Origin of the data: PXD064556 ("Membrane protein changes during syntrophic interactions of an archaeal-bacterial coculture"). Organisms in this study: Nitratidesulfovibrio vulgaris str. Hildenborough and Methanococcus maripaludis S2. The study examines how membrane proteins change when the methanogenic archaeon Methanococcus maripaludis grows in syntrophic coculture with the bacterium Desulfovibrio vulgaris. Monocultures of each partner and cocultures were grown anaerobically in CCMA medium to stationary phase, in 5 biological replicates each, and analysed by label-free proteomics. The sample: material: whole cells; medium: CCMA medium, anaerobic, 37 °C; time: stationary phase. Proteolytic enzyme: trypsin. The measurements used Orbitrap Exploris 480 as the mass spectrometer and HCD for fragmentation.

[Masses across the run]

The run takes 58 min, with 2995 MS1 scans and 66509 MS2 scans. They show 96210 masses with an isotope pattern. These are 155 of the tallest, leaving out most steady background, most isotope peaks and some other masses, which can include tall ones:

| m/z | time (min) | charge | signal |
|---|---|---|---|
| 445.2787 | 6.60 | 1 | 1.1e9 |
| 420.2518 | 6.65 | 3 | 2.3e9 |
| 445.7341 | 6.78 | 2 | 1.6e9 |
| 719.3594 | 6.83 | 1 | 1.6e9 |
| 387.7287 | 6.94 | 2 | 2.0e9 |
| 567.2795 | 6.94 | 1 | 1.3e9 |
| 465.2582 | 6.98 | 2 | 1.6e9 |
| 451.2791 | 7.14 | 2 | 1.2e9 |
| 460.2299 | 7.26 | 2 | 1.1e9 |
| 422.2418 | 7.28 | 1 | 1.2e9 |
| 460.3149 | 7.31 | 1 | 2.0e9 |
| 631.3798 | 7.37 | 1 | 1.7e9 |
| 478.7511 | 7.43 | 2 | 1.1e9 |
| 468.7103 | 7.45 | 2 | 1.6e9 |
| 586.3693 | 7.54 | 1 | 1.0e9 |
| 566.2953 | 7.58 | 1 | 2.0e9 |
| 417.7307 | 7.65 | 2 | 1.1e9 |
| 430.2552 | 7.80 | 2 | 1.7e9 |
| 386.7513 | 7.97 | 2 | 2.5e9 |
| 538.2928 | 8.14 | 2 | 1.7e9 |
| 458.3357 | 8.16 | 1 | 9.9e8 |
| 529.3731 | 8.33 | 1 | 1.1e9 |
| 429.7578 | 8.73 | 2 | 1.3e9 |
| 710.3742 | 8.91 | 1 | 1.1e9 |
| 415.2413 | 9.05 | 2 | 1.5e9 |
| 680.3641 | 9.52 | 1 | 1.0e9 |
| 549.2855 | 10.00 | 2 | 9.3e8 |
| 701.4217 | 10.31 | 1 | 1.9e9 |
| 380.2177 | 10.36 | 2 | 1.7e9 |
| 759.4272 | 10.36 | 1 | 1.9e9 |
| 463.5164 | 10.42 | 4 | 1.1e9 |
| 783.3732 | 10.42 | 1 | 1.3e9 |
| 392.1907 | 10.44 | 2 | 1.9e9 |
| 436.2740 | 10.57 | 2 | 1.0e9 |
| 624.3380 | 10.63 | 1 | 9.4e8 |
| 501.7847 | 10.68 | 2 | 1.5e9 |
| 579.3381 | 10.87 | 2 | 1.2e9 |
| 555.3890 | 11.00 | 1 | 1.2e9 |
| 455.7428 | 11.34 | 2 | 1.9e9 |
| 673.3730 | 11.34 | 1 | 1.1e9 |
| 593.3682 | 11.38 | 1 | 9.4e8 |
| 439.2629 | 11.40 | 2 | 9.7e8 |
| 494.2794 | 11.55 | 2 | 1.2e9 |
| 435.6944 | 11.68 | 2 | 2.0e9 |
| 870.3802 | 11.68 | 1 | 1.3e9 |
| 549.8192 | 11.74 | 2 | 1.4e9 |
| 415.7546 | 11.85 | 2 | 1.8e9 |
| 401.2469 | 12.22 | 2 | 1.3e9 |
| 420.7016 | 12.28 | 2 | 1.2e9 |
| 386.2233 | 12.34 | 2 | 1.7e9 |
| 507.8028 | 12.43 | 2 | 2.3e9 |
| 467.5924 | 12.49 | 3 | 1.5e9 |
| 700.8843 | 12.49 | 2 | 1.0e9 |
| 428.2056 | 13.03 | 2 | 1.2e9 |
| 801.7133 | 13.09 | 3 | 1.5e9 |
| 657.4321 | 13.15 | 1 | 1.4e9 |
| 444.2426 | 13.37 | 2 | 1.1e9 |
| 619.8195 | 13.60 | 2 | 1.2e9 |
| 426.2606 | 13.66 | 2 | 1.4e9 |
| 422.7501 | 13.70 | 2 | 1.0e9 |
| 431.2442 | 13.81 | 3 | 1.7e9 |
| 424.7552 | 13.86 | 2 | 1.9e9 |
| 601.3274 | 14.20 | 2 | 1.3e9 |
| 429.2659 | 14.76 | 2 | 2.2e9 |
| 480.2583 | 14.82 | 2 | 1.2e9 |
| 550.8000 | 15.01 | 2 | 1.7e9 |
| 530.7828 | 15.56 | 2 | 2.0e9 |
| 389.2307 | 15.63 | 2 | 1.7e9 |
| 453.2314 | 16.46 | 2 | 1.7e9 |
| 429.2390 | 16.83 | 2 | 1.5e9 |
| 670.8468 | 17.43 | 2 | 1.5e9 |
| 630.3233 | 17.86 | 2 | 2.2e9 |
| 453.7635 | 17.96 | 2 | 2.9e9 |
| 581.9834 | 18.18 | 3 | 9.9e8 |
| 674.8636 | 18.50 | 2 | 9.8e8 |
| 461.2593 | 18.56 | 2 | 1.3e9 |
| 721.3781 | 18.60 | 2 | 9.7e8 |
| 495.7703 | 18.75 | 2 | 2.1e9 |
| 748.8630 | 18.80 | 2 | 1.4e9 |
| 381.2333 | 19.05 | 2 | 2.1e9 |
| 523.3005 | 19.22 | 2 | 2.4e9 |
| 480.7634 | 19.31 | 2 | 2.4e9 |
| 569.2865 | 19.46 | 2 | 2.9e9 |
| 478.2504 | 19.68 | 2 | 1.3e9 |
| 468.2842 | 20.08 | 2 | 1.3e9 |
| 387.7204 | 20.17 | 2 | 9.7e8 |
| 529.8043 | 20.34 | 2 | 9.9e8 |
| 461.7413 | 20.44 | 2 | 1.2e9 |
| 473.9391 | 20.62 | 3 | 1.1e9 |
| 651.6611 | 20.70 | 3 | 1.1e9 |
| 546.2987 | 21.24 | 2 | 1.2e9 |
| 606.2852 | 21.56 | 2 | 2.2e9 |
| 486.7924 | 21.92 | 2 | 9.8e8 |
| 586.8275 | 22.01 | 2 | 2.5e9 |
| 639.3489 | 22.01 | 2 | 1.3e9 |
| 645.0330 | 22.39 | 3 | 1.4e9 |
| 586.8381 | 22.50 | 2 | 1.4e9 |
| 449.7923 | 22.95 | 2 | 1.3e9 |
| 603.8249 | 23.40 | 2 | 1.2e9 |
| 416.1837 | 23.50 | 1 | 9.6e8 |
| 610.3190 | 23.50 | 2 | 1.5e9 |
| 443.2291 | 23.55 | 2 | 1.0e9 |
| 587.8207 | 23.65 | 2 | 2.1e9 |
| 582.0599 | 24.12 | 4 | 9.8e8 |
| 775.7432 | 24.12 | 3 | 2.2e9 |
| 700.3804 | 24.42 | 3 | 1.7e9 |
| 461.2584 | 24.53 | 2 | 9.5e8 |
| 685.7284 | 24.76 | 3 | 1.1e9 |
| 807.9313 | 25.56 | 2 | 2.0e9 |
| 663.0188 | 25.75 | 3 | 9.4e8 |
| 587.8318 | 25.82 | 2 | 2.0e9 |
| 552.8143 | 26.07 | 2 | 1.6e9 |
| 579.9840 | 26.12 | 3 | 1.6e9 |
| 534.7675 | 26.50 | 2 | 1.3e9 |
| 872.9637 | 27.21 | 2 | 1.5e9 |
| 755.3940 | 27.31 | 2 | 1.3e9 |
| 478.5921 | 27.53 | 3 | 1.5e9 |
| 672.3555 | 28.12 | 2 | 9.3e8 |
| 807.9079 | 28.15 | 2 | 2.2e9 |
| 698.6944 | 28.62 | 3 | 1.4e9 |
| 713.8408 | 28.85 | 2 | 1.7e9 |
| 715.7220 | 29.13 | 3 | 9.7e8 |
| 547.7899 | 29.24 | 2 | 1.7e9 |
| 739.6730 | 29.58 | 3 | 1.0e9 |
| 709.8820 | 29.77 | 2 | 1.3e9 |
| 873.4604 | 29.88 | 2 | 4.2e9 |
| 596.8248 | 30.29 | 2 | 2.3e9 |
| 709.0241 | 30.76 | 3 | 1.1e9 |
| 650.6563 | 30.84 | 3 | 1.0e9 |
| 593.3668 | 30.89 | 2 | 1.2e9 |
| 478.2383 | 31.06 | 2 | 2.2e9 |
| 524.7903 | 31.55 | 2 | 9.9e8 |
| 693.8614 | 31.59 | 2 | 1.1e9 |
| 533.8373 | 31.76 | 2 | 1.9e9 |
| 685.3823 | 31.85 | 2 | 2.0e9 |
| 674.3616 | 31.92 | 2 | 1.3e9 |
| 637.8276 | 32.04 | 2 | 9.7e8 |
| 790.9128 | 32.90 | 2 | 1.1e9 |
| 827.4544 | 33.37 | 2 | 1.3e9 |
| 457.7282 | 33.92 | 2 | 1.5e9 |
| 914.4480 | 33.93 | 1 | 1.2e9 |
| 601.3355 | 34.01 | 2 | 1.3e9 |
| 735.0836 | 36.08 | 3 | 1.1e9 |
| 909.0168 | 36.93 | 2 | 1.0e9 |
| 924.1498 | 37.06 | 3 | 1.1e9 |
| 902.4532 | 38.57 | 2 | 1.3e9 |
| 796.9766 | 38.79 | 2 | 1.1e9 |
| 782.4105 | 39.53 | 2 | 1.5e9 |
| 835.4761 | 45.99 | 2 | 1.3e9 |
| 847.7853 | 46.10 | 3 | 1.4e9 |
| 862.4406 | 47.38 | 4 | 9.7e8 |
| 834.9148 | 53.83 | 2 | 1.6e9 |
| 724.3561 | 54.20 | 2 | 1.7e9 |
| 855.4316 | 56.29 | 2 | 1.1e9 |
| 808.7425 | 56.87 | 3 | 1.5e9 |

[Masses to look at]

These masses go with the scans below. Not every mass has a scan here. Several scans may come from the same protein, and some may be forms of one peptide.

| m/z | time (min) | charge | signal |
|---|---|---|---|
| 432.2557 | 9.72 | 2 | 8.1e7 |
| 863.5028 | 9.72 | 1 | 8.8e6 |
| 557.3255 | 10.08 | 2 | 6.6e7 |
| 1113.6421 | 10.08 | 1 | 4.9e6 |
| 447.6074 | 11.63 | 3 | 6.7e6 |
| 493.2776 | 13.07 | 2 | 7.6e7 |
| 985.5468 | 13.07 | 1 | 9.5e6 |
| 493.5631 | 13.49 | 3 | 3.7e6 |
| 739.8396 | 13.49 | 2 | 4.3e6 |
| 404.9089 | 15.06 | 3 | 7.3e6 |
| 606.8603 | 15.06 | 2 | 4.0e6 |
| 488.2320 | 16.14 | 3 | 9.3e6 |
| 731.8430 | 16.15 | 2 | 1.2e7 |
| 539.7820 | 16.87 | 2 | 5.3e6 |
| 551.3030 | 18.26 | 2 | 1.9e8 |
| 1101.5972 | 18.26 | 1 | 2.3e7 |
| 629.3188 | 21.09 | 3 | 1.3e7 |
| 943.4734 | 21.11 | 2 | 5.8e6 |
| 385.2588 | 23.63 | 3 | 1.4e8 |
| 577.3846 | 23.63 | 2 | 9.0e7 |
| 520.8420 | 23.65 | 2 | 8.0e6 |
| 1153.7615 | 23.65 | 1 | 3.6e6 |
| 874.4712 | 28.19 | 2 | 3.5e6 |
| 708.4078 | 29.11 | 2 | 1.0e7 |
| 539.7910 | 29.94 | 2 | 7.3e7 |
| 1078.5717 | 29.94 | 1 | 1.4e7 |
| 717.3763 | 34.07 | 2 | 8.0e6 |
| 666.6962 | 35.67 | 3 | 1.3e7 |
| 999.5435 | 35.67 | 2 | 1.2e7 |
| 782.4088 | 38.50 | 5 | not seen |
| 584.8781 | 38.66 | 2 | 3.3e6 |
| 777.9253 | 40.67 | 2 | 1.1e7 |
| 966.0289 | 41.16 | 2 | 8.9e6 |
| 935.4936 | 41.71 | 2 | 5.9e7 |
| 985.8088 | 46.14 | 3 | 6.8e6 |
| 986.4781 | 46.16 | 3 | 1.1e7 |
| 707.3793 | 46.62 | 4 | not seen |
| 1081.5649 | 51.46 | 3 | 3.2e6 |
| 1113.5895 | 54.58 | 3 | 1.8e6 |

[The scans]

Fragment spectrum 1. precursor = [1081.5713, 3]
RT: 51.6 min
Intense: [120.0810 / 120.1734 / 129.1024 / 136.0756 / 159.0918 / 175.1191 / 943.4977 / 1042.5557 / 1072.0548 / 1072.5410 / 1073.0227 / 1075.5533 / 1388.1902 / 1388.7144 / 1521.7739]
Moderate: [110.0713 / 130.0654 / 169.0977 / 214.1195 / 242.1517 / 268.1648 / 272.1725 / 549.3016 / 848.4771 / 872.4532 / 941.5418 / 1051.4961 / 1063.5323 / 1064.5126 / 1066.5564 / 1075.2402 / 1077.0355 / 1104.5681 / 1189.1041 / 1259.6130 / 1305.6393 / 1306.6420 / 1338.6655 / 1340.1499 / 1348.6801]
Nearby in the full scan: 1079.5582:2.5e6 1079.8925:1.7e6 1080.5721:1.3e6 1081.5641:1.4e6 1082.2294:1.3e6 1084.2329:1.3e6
Candidates, best first:
1) QAPAVVSVDEDRFSWVVSNLVANSLQASPR with an M+1 precursor, 90%
Peak annotations:
imm(F) 120.0810
imm(W) 159.0918
y1 175.1191
int(PAV) 268.1648
y2 272.1725
b6-17 549.3016
y8 872.4532
y9 943.4977
y10 1042.5557
precursor-18^3 1075.2402
precursor-17^3 1075.5533
y24^2 1338.6655
y25^2 1388.1902
y28^2 1521.7739

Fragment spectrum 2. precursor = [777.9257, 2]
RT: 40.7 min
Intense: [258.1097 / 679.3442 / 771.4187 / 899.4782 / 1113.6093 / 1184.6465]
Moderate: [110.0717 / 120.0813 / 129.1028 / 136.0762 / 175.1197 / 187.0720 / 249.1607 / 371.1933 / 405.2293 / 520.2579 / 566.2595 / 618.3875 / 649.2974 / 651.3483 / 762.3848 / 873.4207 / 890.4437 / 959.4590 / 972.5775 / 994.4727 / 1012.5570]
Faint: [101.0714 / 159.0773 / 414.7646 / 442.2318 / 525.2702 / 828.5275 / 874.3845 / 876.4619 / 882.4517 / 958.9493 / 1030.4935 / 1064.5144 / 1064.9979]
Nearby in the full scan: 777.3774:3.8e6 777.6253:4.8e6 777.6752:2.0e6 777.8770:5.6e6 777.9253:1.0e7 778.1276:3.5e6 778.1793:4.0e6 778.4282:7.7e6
Candidates, best first:
1) DAALATLQPWLEAR, 99%
Peak annotations:
imm(Q) 101.0714
a2 159.0773
y1 175.1197
b2 187.0720
b3 258.1097
b4 371.1933
b5 442.2318
b6-18 525.2702
y6 771.4187
y7-17 882.4517
y7 899.4782
y8 1012.5570
y9 1113.6093
y10 1184.6465
Probably mixed in: YLESDEHIMNLGREASAAASAQLEDMVR, 4+, precursor 777.38. Ions: y3 405.2293, y4 520.2579, y5 649.2974, y6 762.3848, y7 890.4437

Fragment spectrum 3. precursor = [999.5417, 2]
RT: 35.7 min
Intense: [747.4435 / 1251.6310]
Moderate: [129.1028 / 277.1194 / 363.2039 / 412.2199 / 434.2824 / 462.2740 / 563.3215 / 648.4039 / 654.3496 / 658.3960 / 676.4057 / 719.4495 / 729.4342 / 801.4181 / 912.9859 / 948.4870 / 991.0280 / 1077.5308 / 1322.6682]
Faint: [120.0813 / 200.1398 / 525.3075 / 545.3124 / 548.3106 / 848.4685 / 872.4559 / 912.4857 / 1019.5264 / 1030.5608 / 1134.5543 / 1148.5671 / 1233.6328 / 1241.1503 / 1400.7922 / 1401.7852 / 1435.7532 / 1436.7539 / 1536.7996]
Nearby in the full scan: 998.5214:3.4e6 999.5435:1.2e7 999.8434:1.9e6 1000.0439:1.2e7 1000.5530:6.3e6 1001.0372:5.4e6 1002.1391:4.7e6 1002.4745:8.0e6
Candidates, best first:
1) KAYVTLAPGEKIEFFEGV, 99%
Peak annotations:
imm(F) 120.0813
b2 200.1398
int(EF) 277.1194
b3 363.2039
int(PGEK) 412.2199
b4 462.2740
int(PGEKI) 525.3075
b5-18 545.3124
b5 563.3215
int(PGEKIE) 654.3496
b6-18 658.3960
b6 676.4057
a7 719.4495
b7-18 729.4342
b7 747.4435
b16^2 912.4857
b16^2 iso1 912.9859
precursor-17^2 991.0280
b10 1030.5608
y11 1251.6310
y12 1322.6682
b13 1400.7922
b13 iso1 1401.7852
y13 1435.7532
y13 iso1 1436.7539
y14 1536.7996

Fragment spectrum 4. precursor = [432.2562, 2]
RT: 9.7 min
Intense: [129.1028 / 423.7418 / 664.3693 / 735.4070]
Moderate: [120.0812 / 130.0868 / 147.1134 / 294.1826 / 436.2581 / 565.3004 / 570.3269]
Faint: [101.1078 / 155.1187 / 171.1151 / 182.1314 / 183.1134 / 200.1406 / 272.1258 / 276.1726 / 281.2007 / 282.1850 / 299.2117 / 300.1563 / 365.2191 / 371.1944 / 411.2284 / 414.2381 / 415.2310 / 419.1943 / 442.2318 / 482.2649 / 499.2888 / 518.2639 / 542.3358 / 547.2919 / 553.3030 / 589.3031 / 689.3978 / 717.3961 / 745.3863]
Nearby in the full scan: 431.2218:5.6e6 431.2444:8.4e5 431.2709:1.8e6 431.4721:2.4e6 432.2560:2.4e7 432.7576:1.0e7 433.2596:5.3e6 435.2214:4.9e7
Candidates, best first:
1) KAVEAAFK, 99%
Peak annotations:
a1 101.1078
imm(F) 120.0812
y1-18 129.1028
y1-17 130.0868
y1 147.1134
int(AV) 171.1151
b2-18 182.1314
b2-17 183.1134
b2 200.1406
int(EAA) 272.1258
y2-18 276.1726
b3-18 281.2007
b3-17 282.1850
y2 294.1826
b3 299.2117
int(AVE) 300.1563
y3 365.2191
int(AVEA) 371.1944
b4-17 411.2284
int(EAAF) 419.1943
precursor-17^2 423.7418
y4 436.2581
b5-17 482.2649
b5 499.2888
a6 542.3358
y5-18 547.2919
b6-17 553.3030
y5 565.3004
b6 570.3269
y6 664.3693
a7 689.3978
b7 717.3961
y7 735.4070

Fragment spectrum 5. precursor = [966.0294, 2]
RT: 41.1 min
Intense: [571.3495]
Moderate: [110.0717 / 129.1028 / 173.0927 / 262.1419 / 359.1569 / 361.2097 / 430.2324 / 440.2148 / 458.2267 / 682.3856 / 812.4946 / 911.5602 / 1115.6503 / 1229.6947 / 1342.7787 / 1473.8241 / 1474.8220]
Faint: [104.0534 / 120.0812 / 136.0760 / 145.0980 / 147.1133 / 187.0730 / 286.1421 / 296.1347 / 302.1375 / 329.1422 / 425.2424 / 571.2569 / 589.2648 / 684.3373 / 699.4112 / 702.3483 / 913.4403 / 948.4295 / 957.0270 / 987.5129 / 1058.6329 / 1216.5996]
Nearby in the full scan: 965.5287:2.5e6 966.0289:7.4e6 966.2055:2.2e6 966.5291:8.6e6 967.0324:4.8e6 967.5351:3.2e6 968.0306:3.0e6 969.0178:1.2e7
Candidates, best first:
1) TAEGVMLNGFVLQPIVDK, 99%
Peak annotations:
imm(M) 104.0534
imm(F) 120.0812
y1-18 129.1028
a2 145.0980
y1 147.1133
b2 173.0927
int(EG) 187.0730
y2 262.1419
int(EGV) 286.1421
b3 302.1375
b4 359.1569
y3 361.2097
int(PIVD) 425.2424
a5 430.2324
b5-18 440.2148
b5 458.2267
b6-18 571.2569
y5 571.3495
b6 589.2648
y6-17 682.3856
b7-18 684.3373
y6 699.4112
b7 702.3483
y7 812.4946
y8 911.5602
precursor-18^2 957.0270
y9 1058.6329
y10 1115.6503
y11 1229.6947
y12 1342.7787
y13 1473.8241
y13 iso1 1474.8220

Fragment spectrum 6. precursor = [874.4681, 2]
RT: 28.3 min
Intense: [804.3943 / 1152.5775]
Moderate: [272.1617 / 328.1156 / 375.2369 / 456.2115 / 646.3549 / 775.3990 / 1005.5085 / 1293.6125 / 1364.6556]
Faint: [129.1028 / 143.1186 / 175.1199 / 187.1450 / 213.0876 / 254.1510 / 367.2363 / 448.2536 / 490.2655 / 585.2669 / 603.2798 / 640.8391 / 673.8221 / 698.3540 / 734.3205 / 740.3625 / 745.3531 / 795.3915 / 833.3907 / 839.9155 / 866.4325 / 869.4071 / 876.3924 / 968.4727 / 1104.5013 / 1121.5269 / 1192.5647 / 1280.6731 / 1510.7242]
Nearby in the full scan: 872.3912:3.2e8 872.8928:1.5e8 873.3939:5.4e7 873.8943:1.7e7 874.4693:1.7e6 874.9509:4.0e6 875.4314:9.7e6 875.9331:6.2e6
Candidates, best first: unknown

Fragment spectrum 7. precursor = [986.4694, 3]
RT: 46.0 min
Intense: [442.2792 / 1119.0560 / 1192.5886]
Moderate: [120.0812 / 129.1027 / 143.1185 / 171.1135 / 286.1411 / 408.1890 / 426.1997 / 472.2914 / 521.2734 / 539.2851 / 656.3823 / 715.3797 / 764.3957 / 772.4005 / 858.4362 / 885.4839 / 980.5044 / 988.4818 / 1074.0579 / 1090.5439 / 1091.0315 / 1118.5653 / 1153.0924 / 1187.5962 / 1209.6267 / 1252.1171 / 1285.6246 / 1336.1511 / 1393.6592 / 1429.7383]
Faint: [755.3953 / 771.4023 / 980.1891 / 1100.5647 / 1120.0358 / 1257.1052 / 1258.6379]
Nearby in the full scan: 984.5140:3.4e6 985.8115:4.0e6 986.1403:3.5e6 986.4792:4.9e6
Candidates, best first:
1) VADTGEFGPYDRELFASLESDVDPLGR with an M+2 precursor, 90%
Peak annotations:
imm(F) 120.0812
a2 143.1185
b2 171.1135
b3 286.1411
b5-18 426.1997
y4 442.2792
y6 656.3823
y7 771.4023
y7 iso1 772.4005
y8 858.4362
y10 1100.5647
y11 1187.5962
y12 1258.6379

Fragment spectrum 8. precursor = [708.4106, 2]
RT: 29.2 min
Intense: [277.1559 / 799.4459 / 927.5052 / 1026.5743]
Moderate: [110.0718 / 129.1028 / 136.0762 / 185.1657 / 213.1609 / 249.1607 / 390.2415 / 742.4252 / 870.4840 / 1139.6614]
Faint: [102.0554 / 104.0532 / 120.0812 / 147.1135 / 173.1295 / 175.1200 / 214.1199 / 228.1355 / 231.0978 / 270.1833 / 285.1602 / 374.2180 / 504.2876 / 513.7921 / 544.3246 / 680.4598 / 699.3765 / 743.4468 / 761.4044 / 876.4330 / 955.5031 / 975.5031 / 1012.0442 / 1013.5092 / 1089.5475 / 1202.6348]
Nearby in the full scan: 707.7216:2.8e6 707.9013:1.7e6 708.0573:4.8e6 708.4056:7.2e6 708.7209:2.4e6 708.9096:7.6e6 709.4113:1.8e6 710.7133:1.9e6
Candidates, best first:
1) YLIVGAGPTGLGAAR, 99%
Peak annotations:
imm(Y) 136.0762
y1 175.1200
int(VGA) 228.1355
a2 249.1607
int(IVG) 270.1833
b2 277.1559
y4 374.2180
b3 390.2415
y12^2 513.7921
y6 544.3246
y8 742.4252
y9 799.4459
y10 870.4840
y11 927.5052
y12 1026.5743
y13 1139.6614
Probably mixed in: LVLNVDDEGIVTK, 2+, precursor 707.90. Ions: y1 147.1135, b2 213.1609, y7 761.4044, y8 876.4330, y9 975.5031, y10 1089.5475, y11 1202.6348

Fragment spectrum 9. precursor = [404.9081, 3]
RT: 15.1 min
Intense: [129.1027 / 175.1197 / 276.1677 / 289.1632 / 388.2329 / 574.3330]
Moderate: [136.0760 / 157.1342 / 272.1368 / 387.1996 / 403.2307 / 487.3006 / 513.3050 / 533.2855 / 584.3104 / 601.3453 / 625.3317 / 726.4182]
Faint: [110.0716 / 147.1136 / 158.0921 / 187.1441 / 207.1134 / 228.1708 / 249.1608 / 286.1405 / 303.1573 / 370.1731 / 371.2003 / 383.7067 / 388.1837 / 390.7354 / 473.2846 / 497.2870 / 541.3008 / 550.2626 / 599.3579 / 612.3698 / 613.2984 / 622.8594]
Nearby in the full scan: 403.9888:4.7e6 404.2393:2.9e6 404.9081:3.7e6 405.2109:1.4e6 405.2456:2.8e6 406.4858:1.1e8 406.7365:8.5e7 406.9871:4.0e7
Candidates, best first:
1) VKVADVNVVNR, 98%
Peak annotations:
y1-17 158.0921
y1 175.1197
b2 228.1708
y2-17 272.1368
int(VAD) 286.1405
y2 289.1632
y3 388.2329
y4 487.3006
b5 513.3050
y5 601.3453
b6 612.3698
b7 726.4182

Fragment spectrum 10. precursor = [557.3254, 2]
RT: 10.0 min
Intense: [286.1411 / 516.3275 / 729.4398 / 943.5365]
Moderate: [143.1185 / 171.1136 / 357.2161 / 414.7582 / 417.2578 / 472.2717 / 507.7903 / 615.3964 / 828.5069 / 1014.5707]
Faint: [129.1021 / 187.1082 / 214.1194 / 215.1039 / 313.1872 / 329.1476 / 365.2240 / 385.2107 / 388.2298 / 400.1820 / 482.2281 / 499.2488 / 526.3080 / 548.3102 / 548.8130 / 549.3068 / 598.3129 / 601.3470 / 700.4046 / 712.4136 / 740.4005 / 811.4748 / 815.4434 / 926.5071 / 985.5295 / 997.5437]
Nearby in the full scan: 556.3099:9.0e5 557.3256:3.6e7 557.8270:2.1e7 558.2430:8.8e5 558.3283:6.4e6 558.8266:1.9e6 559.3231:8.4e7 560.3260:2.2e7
Candidates, best first:
1) VADVNVVNRK, 99%
Peak annotations:
y1-18 129.1021
a2 143.1185
b2 171.1136
int(DV-28) 187.1082
int(VN) 214.1194
int(DV) 215.1039
b3 286.1411
int(VNV) 313.1872
int(DVN) 329.1476
a4 357.2161
y6^2 365.2240
b4 385.2107
int(ADVN) 400.1820
y7^2 414.7582
y3 417.2578
y8^2 472.2717
b5-17 482.2281
b5 499.2488
y9^2 507.7903
y4 516.3275
precursor-17^2 548.8130
y5 615.3964
y6-17 712.4136
y6 729.4398
y7-17 811.4748
y7 828.5069
y8-17 926.5071
y8 943.5365
y9-17 997.5437
y9 1014.5707

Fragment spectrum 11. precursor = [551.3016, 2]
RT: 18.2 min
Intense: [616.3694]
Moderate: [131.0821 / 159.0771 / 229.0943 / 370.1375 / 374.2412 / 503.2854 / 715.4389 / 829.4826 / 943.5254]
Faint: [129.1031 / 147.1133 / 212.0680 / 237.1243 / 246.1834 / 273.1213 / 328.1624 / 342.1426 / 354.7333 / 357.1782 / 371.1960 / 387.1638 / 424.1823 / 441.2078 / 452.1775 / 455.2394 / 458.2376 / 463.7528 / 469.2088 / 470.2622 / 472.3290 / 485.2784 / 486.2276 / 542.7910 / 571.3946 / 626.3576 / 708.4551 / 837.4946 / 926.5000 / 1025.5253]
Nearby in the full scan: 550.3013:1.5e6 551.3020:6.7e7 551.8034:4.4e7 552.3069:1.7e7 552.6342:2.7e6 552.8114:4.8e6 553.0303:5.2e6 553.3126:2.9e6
Candidates, best first:
1) SANNVLEGAVK, 99%
Peak annotations:
y1-18 129.1031
a2 131.0821
y1 147.1133
b2 159.0771
int(NN) 229.0943
y2 246.1834
b3 273.1213
int(NNV) 328.1624
int(EGAV) 357.1782
b4-17 370.1375
int(LEGA) 371.1960
y4 374.2412
b4 387.1638
y9-17^2 463.7528
b5-17 469.2088
y5-18 485.2784
y5 503.2854
precursor-17^2 542.7910
y6 616.3694
y7 715.4389
y8 829.4826
y9-17 926.5000
y9 943.5254

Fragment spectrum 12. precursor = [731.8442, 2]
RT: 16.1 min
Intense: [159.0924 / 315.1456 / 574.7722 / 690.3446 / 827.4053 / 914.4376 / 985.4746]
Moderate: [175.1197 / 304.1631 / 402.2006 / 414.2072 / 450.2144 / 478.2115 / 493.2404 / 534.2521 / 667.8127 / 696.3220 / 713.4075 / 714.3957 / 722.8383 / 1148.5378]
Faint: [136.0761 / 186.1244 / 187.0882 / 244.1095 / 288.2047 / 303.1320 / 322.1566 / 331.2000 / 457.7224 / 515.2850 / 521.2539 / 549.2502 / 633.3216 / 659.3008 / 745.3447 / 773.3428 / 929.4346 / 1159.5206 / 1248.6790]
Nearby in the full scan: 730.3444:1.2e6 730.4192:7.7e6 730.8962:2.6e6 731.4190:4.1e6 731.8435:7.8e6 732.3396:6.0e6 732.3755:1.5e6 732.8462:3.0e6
Candidates, best first:
1) AGWYASHGVTEER, 99%
Peak annotations:
imm(Y) 136.0761
imm(W) 159.0924
y1 175.1197
int(GW) 244.1095
y2 304.1631
b3 315.1456
y7^2 414.2072
a4 450.2144
y8^2 457.7224
b4 478.2115
y9^2 493.2404
a5 521.2539
y4 534.2521
b5 549.2502
y10^2 574.7722
y5 633.3216
y11-17^2 659.3008
y11^2 667.8127
y6 690.3446
y12^2 696.3220
precursor-18^2 722.8383
a7 745.3447
b7 773.3428
y7 827.4053
y8 914.4376
b9 929.4346
y9 985.4746
y10 1148.5378
b11 1159.5206

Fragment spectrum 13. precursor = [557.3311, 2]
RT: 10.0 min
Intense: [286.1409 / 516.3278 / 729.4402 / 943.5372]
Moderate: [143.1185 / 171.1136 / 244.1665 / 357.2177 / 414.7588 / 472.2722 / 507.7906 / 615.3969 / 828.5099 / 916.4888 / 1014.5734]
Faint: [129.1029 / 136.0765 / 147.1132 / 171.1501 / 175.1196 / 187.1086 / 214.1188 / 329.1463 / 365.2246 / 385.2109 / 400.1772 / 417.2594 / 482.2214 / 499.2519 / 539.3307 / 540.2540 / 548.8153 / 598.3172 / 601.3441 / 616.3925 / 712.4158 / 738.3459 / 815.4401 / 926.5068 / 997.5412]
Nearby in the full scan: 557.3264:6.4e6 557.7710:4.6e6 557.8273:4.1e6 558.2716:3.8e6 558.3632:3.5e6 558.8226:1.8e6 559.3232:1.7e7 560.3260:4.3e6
Same precursor as scan 10 and at about the same time. Shared peaks include scan 10's y6, y6^2, y7, y7^2, y8, y8^2, y9 and y9^2.
Candidates, best first:
1) VADVNVVNRK, 90%
Peak annotations:
y1-18 129.1029
a2 143.1185
y1 147.1132
b2 171.1136
int(VN) 214.1188
b3 286.1409
int(DVN) 329.1463
a4 357.2177
y6^2 365.2246
b4 385.2109
y7^2 414.7588
y3 417.2594
y8^2 472.2722
b5 499.2519
y9^2 507.7906
y4 516.3278
precursor-17^2 548.8153
b6 598.3172
y5 615.3969
y6-17 712.4158
y6 729.4402
y7 828.5099
y8-17 926.5068
y8 943.5372
y9-17 997.5412
y9 1014.5734

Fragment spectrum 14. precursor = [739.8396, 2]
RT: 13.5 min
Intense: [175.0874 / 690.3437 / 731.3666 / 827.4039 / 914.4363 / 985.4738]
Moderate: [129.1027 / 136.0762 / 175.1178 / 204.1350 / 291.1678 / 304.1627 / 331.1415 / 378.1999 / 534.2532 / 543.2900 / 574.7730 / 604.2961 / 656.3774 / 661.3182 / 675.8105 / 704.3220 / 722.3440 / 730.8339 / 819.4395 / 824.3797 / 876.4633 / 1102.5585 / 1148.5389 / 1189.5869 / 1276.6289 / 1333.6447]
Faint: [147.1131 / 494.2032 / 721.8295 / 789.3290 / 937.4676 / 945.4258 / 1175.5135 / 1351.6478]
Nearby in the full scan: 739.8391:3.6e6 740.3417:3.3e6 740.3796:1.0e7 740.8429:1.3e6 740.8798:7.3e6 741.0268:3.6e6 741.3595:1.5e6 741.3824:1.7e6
Compared with scan 12, this peptide measures about 15.99 Da heavier. Recurring here: scan 12's y2, y4, y6, y7, y8, y9, y10 and y10^2. Moved by the same mass: that scan's b3 to 331.1415, b4 to 494.2032, b7 to 789.3290, b9 to 945.4258, b11 to 1175.5135.
Candidates, best first:
1) AGW[+15.9949]YASHGVTEER, 90%
Peak annotations:
imm(Y) 136.0762
y1 175.1178
y2 304.1627
b3 331.1415
b4 494.2032
y4 534.2532
y10^2 574.7730
y11^2 675.8105
y6 690.3437
y12^2 704.3220
precursor-18^2 730.8339
b7 789.3290
y7 827.4039
y8 914.4363
b9 945.4258
y9 985.4738
y10 1148.5389
b11 1175.5135

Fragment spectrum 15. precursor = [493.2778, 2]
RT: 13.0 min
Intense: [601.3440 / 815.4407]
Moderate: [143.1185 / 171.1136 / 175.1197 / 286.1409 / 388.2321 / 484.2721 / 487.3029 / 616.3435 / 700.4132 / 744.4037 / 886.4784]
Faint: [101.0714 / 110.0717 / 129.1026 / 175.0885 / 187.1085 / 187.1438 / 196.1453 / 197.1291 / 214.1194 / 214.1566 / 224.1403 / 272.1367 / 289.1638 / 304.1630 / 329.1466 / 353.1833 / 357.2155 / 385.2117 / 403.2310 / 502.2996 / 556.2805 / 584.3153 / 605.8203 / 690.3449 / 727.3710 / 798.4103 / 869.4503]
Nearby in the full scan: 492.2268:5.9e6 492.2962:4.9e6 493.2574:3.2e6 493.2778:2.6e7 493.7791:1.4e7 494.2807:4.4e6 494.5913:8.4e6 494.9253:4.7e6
Against scan 10, the neutral mass is about 128.10 Da lighter. The peaks in common include that scan's b2, b3 and b4. Shifted by that mass: scan 10's y3 to 289.1638 (y2 here), y4 to 388.2321 (y3 here), y5 to 487.3029 (y4 here), y6 to 601.3440 (y5 here), y7 to 700.4132 (y6 here).
Candidates, best first:
1) VADVNVVNR, 99%
Peak annotations:
a2 143.1185
b2 171.1136
y1 175.1197
int(VN) 214.1194
y2-17 272.1367
b3 286.1409
y2 289.1638
int(DVN) 329.1466
a4 357.2155
b4 385.2117
y3 388.2321
precursor-18^2 484.2721
y4 487.3029
y5-17 584.3153
y5 601.3440
y6 700.4132
y7-17 798.4103
y7 815.4407
y8-17 869.4503
y8 886.4784

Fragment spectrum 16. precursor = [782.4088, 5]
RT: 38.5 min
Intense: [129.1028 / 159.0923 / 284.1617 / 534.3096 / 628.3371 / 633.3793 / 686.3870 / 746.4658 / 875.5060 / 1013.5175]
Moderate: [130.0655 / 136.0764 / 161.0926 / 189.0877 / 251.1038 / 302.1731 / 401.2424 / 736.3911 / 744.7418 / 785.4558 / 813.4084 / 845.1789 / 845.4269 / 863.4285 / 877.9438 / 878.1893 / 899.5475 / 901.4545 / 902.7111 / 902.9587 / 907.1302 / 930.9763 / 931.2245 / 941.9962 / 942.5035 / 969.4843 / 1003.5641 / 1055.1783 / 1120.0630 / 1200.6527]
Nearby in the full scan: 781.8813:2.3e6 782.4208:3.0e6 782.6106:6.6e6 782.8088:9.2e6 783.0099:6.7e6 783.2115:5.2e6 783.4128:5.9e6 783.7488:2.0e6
Candidates, best first: unassigned

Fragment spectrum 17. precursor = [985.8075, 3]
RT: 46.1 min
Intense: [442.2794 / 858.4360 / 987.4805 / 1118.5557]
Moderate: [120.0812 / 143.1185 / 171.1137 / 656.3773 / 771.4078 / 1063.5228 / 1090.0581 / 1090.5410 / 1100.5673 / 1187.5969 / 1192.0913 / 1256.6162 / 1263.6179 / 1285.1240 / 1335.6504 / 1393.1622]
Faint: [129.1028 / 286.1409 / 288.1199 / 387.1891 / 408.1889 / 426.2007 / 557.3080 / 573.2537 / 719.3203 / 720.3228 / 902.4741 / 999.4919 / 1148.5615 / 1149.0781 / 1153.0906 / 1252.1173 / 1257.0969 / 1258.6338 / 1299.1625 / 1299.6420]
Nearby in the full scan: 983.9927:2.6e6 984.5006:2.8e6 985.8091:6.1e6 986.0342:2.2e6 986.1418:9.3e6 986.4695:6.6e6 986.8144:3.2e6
Candidates, best first:
1) VADTGEFGPYDRELFASLESDVDPLGR, 99%
Peak annotations:
imm(F) 120.0812
a2 143.1185
b2 171.1137
b3 286.1409
int(ADT) 288.1199
b4 387.1891
b5-18 426.2007
y4 442.2794
y5 557.3080
b6 573.2537
y6 656.3773
b13^2 719.3203
b7 720.3228
y7 771.4078
y8 858.4360
y16^2 902.4741
y9 987.4805
y10 1100.5673
y20^2 1118.5557
y11 1187.5969
y21^2 1192.0913
y22^2 1256.6162
y12 1258.6338
y23^2 1285.1240
y24^2 1335.6504
y25^2 1393.1622

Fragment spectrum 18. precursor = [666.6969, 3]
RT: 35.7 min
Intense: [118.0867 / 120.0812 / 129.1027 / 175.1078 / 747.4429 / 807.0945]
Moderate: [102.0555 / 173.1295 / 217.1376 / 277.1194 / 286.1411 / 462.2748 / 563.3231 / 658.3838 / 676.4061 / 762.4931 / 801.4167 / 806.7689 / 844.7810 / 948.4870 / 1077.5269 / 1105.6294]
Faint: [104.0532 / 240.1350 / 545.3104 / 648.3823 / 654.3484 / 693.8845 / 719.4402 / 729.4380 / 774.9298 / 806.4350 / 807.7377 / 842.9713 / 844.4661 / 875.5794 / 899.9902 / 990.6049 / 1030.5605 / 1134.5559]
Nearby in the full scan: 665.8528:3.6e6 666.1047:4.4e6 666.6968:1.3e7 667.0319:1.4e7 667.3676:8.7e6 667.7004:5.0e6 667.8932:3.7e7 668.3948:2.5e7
The same neutral mass as scan 3, in a different charge state and at about the same time. Recurring here: that scan's b4, b5, b6, b7 and b10.
Candidates, best first:
1) KAYVTLAPGEKIEFFEGV, 90%
Peak annotations:
imm(E) 102.0555
y1 118.0867
imm(F) 120.0812
y2 175.1078
int(EF) 277.1194
y3-18 286.1411
b4 462.2748
b5-18 545.3104
b5 563.3231
int(PGEKIE) 654.3484
b6 676.4061
b7-18 729.4380
b7 747.4429
b10 1030.5605

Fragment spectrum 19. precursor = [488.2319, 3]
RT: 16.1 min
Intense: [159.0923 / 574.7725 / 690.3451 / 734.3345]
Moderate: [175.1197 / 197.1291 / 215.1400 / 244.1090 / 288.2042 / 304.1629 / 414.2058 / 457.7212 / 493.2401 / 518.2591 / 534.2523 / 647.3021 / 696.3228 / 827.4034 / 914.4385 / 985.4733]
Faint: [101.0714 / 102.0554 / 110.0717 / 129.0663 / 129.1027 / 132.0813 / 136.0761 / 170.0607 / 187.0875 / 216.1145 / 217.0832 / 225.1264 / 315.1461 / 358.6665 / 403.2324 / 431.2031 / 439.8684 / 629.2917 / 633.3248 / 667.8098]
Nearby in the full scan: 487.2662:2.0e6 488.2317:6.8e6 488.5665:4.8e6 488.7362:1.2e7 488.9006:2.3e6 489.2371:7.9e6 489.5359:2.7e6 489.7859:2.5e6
Same neutral mass as scan 12, at another charge and at about the same time. Recurring here: scan 12's y7^2, y8, y8^2, y9, y9^2, y10^2, y11^2 and y12^2.
Candidates, best first:
1) AGWYASHGVTEER, 99%
Peak annotations:
a2 101.0714
imm(E) 102.0554
imm(H) 110.0717
b2 129.0663
imm(Y) 136.0761
imm(W) 159.0923
y1 175.1197
int(GW-28) 216.1145
int(GW) 244.1090
y2 304.1629
b3 315.1461
y7^2 414.2058
y8^2 457.7212
y9^2 493.2401
y4 534.2523
y10^2 574.7725
y5 633.3248
y11^2 667.8098
y6 690.3451
y12^2 696.3228
y7 827.4034
y8 914.4385
y9 985.4733
Probably mixed in: ELSEDDLR, 2+, precursor 488.74. Ions: y2 288.2042, y3 403.2324, y4 518.2591, y5 647.3021, y6 734.3345

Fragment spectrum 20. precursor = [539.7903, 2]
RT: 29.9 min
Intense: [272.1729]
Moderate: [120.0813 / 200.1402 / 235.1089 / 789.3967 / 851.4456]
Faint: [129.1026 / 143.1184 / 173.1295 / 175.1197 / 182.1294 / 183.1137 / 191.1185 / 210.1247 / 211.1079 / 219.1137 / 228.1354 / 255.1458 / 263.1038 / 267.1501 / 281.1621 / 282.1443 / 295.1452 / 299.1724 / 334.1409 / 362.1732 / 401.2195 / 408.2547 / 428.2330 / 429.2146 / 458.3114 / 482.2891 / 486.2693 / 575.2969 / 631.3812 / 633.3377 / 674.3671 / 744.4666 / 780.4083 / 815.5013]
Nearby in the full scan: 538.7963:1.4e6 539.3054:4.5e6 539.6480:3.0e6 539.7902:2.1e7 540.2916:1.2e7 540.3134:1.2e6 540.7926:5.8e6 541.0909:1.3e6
Candidates, best first:
1) QVAFFVDPR, 99%
Peak annotations:
imm(F) 120.0813
y1 175.1197
int(AF-28) 191.1185
a2 200.1402
b2-18 210.1247
b2-17 211.1079
int(AF) 219.1137
b2 228.1354
y2-17 255.1458
int(FF-28) 267.1501
y2 272.1729
b3-18 281.1621
b3-17 282.1443
int(FF) 295.1452
b3 299.1724
int(FVD) 362.1732
b4-18 428.2330
b4-17 429.2146
y4 486.2693
b5-18 575.2969
y5 633.3377
b6-18 674.3671
y6 780.4083
b7-18 789.3967
y7 851.4456

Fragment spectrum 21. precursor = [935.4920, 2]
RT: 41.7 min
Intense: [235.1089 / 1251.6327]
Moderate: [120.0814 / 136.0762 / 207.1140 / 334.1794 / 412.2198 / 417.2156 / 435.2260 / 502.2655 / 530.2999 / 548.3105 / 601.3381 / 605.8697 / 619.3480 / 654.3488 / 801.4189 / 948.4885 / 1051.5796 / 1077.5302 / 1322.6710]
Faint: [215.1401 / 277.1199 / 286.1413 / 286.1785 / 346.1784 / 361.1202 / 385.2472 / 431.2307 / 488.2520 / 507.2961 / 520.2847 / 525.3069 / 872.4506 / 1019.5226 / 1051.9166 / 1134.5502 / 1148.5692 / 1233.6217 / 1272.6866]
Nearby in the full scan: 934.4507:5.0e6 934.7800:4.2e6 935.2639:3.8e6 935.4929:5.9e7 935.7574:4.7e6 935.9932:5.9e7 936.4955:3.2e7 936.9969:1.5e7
Compared with scan 3, the neutral mass is about 128.10 Da lighter. Recurring here: scan 3's y11 and y12. Shifted by that mass: that scan's b3 to 235.1089 (b2 here), b4 to 334.1794 (b3 here), b5 to 435.2260 (b4 here), b6 to 548.3105 (b5 here), b7 to 619.3480 (b6 here).
Candidates, best first:
1) AYVTLAPGEKIEFFEGV, 90%
Peak annotations:
imm(F) 120.0814
imm(Y) 136.0762
a2 207.1140
int(TL) 215.1401
b2 235.1089
int(EF) 277.1199
y3-18 286.1413
int(TLA) 286.1785
b3 334.1794
int(VTLA) 385.2472
int(PGEK) 412.2198
b4-18 417.2156
b4 435.2260
int(PGEKI) 525.3069
b5-18 530.2999
b5 548.3105
b6-18 601.3381
b6 619.3480
int(PGEKIE) 654.3488
y11-18 1233.6217
y11 1251.6327
b12 1272.6866
y12 1322.6710

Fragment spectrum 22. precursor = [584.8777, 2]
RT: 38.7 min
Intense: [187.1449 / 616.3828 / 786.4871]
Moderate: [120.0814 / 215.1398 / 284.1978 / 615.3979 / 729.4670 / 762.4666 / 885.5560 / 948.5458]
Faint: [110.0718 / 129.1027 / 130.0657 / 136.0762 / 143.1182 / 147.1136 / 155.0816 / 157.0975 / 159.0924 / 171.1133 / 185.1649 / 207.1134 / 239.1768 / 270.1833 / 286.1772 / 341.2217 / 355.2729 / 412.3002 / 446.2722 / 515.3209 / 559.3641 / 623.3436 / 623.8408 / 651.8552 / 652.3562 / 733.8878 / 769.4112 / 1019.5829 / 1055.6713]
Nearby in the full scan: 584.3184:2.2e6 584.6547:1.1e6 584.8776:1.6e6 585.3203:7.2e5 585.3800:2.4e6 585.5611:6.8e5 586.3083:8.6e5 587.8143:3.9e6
Candidates, best first:
1) LGLVGLGLAISR, 99%
Peak annotations:
int(VG-28) 129.1027
a2 143.1182
int(VG) 157.0975
b2 171.1133
int(GLV) 270.1833
b3 284.1978
int(GLGL) 341.2217
y4 446.2722
y5 559.3641
y6 616.3828
y7 729.4670
y8 786.4871
y9 885.5560
y11 1055.6713
Probably mixed in: TLAYGPEAWFGAALRK, 3+, precursor 584.32. Ions: y1 147.1136, b2 215.1398, b3 286.1772, y6 615.3979, y7 762.4666, y8 948.5458, y9 1019.5829

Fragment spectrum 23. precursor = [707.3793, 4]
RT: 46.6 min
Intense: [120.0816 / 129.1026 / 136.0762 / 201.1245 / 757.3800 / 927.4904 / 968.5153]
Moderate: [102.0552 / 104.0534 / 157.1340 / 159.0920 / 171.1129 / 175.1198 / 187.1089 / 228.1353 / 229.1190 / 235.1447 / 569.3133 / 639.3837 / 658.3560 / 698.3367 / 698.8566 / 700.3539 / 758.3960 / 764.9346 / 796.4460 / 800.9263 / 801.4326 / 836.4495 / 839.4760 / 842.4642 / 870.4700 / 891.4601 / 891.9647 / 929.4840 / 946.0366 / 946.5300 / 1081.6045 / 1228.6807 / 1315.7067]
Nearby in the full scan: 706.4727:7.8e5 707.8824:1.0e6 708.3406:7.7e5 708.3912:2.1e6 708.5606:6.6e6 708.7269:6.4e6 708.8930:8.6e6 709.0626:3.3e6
Candidates, best first: unassigned

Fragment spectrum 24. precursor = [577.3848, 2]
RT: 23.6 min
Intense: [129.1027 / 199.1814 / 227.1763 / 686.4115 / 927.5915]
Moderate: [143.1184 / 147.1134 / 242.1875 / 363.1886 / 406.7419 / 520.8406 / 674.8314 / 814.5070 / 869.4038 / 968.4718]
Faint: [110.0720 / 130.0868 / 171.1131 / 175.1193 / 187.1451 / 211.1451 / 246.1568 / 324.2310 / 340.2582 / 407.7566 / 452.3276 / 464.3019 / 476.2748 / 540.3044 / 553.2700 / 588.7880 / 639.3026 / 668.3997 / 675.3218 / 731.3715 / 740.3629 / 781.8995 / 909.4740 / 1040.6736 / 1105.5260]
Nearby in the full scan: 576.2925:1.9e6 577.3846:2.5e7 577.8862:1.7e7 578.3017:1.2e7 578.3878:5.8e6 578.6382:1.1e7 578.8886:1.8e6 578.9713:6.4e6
Candidates, best first:
1) ILIKPLISEK, 99%
Peak annotations:
y1-18 129.1027
y1-17 130.0868
y1 147.1134
a2 199.1814
int(PL) 211.1451
b2 227.1763
int(IK) 242.1875
int(PLI) 324.2310
b3 340.2582
y3 363.1886
y7^2 407.7566
int(LIKP) 452.3276
y8^2 464.3019
y4 476.2748
y9^2 520.8406
int(PLISE) 540.3044
y6-18 668.3997
y6 686.4115
y7 814.5070
y8 927.5915
y9 1040.6736
Probably mixed in: GITIATAHVEYETATR, 3+, precursor 578.30. Ions: b2 171.1131, y1 175.1193, y6 740.3629, y7 869.4038, y8 968.4718, y9 1105.5260

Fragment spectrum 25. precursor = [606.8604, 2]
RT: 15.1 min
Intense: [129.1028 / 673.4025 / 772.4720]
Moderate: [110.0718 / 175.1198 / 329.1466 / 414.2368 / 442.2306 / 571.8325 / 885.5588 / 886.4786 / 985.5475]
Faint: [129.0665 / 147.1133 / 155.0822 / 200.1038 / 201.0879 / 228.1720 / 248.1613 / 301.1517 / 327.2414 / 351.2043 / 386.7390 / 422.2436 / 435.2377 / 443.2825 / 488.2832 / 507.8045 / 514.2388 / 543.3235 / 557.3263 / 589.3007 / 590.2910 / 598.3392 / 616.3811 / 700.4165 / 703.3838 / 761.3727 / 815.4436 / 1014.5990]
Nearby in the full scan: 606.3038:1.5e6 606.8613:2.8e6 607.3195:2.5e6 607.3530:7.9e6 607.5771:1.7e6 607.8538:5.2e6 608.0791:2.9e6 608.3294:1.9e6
Against scan 15, the neutral mass is about 227.17 Da heavier. The peaks in common include that scan's y1, y6, y7 and y8.
Candidates, best first:
1) VKVADVNVVNR, 99%
Peak annotations:
y1 175.1198
b2 228.1720
b3 327.2414
int(KVAD) 414.2368
y10^2 557.3263
y6 700.4165
y7 815.4436
y8 886.4786
y9 985.5475
Probably mixed in: AGAELVGKEIAR, 2+, precursor 607.35. Ions: b2 129.0665, b3 200.1038, b4 329.1466, b5 442.2306, y4 488.2832, y5 616.3811, y6 673.4025, y7 772.4720, y8 885.5588, y9 1014.5990

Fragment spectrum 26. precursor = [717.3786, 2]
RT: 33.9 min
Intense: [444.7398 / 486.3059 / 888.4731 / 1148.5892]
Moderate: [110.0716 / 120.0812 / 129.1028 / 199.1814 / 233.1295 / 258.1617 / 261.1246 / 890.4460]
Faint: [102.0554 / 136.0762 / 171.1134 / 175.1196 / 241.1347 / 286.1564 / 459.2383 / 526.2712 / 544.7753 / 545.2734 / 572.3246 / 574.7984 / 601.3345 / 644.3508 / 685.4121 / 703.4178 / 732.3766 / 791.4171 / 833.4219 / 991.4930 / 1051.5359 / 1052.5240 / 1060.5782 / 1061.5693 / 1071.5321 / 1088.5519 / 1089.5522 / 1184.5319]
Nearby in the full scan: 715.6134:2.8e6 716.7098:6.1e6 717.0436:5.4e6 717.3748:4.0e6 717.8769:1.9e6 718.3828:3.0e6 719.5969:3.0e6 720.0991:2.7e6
Candidates, best first:
1) WVPYPFQNNIR, 99%
Peak annotations:
imm(F) 120.0812
imm(Y) 136.0762
y1 175.1196
int(PY-28) 233.1295
a2 258.1617
int(PY) 261.1246
b2 286.1564
y7^2 444.7398
y8^2 526.2712
y9^2 574.7984
y5 644.3508
y6 791.4171
y7 888.4731
y8 1051.5359
y9 1148.5892
Probably mixed in: EPHLILLDEPTGTMDPITR, 3+, precursor 716.71. Ions: y4 486.3059, y5 601.3345, b6 703.4178, y6 732.3766, y7 833.4219, y8 890.4460, y9 991.4930, b9 1060.5782, y10 1088.5519

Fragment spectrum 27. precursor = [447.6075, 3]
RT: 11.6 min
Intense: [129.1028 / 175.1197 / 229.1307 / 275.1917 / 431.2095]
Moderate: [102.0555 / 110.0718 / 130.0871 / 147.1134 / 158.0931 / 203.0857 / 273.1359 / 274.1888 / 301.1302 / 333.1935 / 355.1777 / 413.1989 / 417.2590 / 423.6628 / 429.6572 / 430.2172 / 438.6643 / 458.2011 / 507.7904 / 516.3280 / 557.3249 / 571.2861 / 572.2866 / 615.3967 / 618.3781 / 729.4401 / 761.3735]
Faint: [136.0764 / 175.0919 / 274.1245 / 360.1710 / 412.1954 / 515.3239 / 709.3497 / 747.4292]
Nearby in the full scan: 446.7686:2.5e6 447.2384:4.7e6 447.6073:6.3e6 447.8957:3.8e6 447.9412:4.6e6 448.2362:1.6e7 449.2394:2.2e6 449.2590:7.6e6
Against scan 9, the neutral mass is about 128.10 Da heavier. Shifted by that mass: that scan's y2 to 417.2590 (y3 here), y3 to 516.3280 (y4 here), y4 to 615.3967 (y5 here), y5 to 729.4401 (y6 here).
Candidates, best first:
1) VKVADVNVVNRK, 99%
Peak annotations:
y1-18 129.1028
y1-17 130.0871
y1 147.1134
y3 417.2590
y9^2 507.7904
y4 516.3280
y10^2 557.3249
y5 615.3967
y6 729.4401

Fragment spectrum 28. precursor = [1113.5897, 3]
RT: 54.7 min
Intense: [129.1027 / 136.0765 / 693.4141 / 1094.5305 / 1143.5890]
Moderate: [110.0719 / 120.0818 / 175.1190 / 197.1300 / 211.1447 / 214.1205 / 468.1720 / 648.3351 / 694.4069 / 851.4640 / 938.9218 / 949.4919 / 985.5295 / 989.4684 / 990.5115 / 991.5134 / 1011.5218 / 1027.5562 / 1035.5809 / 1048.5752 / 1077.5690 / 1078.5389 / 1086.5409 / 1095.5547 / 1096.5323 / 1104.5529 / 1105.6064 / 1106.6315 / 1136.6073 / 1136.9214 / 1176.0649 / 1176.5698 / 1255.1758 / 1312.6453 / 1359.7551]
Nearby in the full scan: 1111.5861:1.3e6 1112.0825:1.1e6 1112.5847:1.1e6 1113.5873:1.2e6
Candidates, best first: unknown

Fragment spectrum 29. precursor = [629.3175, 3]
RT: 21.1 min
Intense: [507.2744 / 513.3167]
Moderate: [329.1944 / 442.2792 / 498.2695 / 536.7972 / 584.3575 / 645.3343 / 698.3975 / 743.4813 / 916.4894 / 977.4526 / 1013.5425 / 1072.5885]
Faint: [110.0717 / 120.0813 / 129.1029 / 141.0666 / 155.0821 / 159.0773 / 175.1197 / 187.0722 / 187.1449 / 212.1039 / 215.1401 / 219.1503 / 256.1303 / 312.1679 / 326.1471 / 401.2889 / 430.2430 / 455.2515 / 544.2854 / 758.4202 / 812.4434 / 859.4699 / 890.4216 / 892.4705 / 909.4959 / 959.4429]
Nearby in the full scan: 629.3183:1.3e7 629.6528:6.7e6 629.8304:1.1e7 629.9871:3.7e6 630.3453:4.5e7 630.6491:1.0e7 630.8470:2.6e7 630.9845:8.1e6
Candidates, best first:
1) LTNFHNYSPNNAALPGR, 99%
Peak annotations:
imm(H) 110.0717
imm(F) 120.0813
y1 175.1197
a2 187.1449
b2 215.1401
y3-17 312.1679
int(PNN) 326.1471
y3 329.1944
y4 442.2792
y9^2 455.2515
y5 513.3167
y6 584.3575
y7 698.3975
y8 812.4434
b7 890.4216
y9-17 892.4705
y9 909.4959
b8-18 959.4429
b8 977.4526

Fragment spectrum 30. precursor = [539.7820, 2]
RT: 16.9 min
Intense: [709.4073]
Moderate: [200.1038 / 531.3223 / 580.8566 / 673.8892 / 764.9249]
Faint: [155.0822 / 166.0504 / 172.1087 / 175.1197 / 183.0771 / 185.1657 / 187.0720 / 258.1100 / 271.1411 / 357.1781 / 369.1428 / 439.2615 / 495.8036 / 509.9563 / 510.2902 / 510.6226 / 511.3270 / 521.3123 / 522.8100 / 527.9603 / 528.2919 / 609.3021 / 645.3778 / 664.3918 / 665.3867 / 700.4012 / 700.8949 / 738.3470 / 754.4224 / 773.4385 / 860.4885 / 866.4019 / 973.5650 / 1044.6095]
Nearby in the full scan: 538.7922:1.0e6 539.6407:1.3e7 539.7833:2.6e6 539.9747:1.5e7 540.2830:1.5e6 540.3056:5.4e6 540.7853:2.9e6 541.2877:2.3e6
Candidates, best first:
1) VLQEGTFER, 90%
Peak annotations:
y1 175.1197
a2 185.1657
y5 609.3021
y6 738.3470
y7 866.4019

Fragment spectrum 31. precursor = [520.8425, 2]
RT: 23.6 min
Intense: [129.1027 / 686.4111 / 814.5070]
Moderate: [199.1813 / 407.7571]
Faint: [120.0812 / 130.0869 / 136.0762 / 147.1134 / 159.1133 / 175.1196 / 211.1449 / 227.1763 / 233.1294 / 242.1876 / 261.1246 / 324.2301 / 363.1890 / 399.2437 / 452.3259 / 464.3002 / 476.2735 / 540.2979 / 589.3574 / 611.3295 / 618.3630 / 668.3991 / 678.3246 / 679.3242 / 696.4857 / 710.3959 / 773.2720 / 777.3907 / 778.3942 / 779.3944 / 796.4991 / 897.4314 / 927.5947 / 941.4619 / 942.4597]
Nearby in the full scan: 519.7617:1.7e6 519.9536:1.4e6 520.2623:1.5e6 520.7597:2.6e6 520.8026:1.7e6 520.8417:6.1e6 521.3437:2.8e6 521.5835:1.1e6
Relative to scan 24, the neutral mass is about 113.08 Da lighter. The two peak together, so the shorter may have broken off the longer in the ion source. The peaks in common include scan 24's y1, y3, y4, y6, y7, y7^2, y8 and y8^2.
Candidates, best first:
1) LIKPLISEK, 99%
Peak annotations:
y1-18 129.1027
y1-17 130.0869
y1 147.1134
a2 199.1813
int(PL) 211.1449
b2 227.1763
int(IK) 242.1876
int(PLI) 324.2301
y3 363.1890
y7-17^2 399.2437
y7^2 407.7571
b4 452.3259
y8^2 464.3002
y4 476.2735
y5 589.3574
y6-18 668.3991
y6 686.4111
y7-18 796.4991
y7 814.5070
y8 927.5947

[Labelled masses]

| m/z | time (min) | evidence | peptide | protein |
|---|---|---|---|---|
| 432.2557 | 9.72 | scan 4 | KAVEAAFK | rplW |
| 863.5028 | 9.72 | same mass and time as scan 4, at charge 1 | KAVEAAFK | rplW |
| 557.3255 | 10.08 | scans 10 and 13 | VADVNVVNRK | rplW |
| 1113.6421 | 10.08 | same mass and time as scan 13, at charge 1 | VADVNVVNRK | rplW |
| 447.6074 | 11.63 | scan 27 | VKVADVNVVNRK | rplW |
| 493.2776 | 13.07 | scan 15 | VADVNVVNR | rplW |
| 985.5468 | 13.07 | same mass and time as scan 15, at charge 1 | VADVNVVNR | rplW |
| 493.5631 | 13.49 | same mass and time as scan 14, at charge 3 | AGW[+15.9949]YASHGVTEER | Uncharacterized protein (A0A0H3ADI3) |
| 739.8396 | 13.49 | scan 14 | AGW[+15.9949]YASHGVTEER | Uncharacterized protein (A0A0H3ADI3) |
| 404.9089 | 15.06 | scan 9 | VKVADVNVVNR | rplW |
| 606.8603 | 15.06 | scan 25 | VKVADVNVVNR | rplW |
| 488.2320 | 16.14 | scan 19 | AGWYASHGVTEER | Uncharacterized protein (A0A0H3ADI3) |
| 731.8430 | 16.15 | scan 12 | AGWYASHGVTEER | Uncharacterized protein (A0A0H3ADI3) |
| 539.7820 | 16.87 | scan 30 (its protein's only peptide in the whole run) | VLQEGTFER | Sigma-54 dependent transcriptional regulator (Q729J1) (rests on one peptide) |
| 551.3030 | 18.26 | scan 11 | SANNVLEGAVK | Uncharacterized protein (Q72B13) |
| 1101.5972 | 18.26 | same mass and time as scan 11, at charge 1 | SANNVLEGAVK | Uncharacterized protein (Q72B13) |
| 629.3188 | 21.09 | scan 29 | LTNFHNYSPNNAALPGR | Amine oxidase, flavin-containing (Q72FB9) |
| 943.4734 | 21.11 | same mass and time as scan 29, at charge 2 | LTNFHNYSPNNAALPGR | Amine oxidase, flavin-containing (Q72FB9) |
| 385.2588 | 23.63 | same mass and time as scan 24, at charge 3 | ILIKPLISEK | rplW |
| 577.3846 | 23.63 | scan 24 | ILIKPLISEK | rplW |
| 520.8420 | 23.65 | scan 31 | LIKPLISEK | rplW |
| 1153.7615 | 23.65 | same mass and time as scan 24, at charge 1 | ILIKPLISEK | rplW |
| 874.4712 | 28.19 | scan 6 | unknown | - |
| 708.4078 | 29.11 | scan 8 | YLIVGAGPTGLGAAR | Amine oxidase, flavin-containing (Q72FB9) |
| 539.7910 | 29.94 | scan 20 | QVAFFVDPR | rplW |
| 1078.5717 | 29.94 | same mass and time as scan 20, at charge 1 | QVAFFVDPR | rplW |
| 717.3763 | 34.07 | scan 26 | WVPYPFQNNIR | Amine oxidase, flavin-containing (Q72FB9) |
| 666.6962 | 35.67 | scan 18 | KAYVTLAPGEKIEFFEGV | rplW |
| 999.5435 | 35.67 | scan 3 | KAYVTLAPGEKIEFFEGV | rplW |
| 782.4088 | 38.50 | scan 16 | unknown | - |
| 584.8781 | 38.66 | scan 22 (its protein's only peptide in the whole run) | LGLVGLGLAISR | histidine kinase (Q725U0) (rests on one peptide) |
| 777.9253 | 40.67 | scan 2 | DAALATLQPWLEAR | Amine oxidase, flavin-containing (Q72FB9) |
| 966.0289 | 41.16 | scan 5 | TAEGVMLNGFVLQPIVDK | Uncharacterized protein (Q72B13) |
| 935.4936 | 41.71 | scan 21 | AYVTLAPGEKIEFFEGV | rplW |
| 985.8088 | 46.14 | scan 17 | VADTGEFGPYDRELFASLESDVDPLGR | Uncharacterized protein (A0A0H3ADI3) |
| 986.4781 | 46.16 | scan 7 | VADTGEFGPYDRELFASLESDVDPLGR with an M+2 precursor | Uncharacterized protein (A0A0H3ADI3) |
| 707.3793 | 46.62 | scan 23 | unknown | - |
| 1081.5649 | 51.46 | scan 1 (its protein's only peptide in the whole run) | QAPAVVSVDEDRFSWVVSNLVANSLQASPR with an M+1 precursor | histidine kinase (Q725U0) (rests on one peptide) |
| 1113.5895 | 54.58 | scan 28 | unknown | - |

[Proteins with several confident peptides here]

- Scans 1 and 22: 2 peptides of histidine kinase (DVU_3335, Q725U0, Nitratidesulfovibrio vulgaris). These scans cover residues 461-490 and 538-549 of its 593 residues.
- Scans 2, 8, 26 and 29: 4 peptides of Amine oxidase, flavin-containing (DVU_0295, Q72FB9, Nitratidesulfovibrio vulgaris). These scans cover residues 5-19, 94-104, 314-330 and 393-406 of its 449 residues.
- Scans 3, 4, 9, 10, 13, 15, 18, 20, 21, 24, 25, 27 and 31: 10 peptides of Large ribosomal subunit protein uL23 (rplW, Q72CH8, Nitratidesulfovibrio vulgaris). These scans cover residues 6-15, 25-33, 41-60 and 79-96 of its 96 residues.
- Scans 5 and 11: 2 peptides of Uncharacterized protein (DVU_1826, Q72B13, Nitratidesulfovibrio vulgaris). These scans cover residues 2-30 of its 90 residues.
- Scans 7, 12, 14, 17 and 19: 2 peptides of Uncharacterized protein (Dvul_2932, A0A0H3ADI3, Nitratidesulfovibrio vulgaris). These scans cover residues 83-95 and 108-134 of its 134 residues.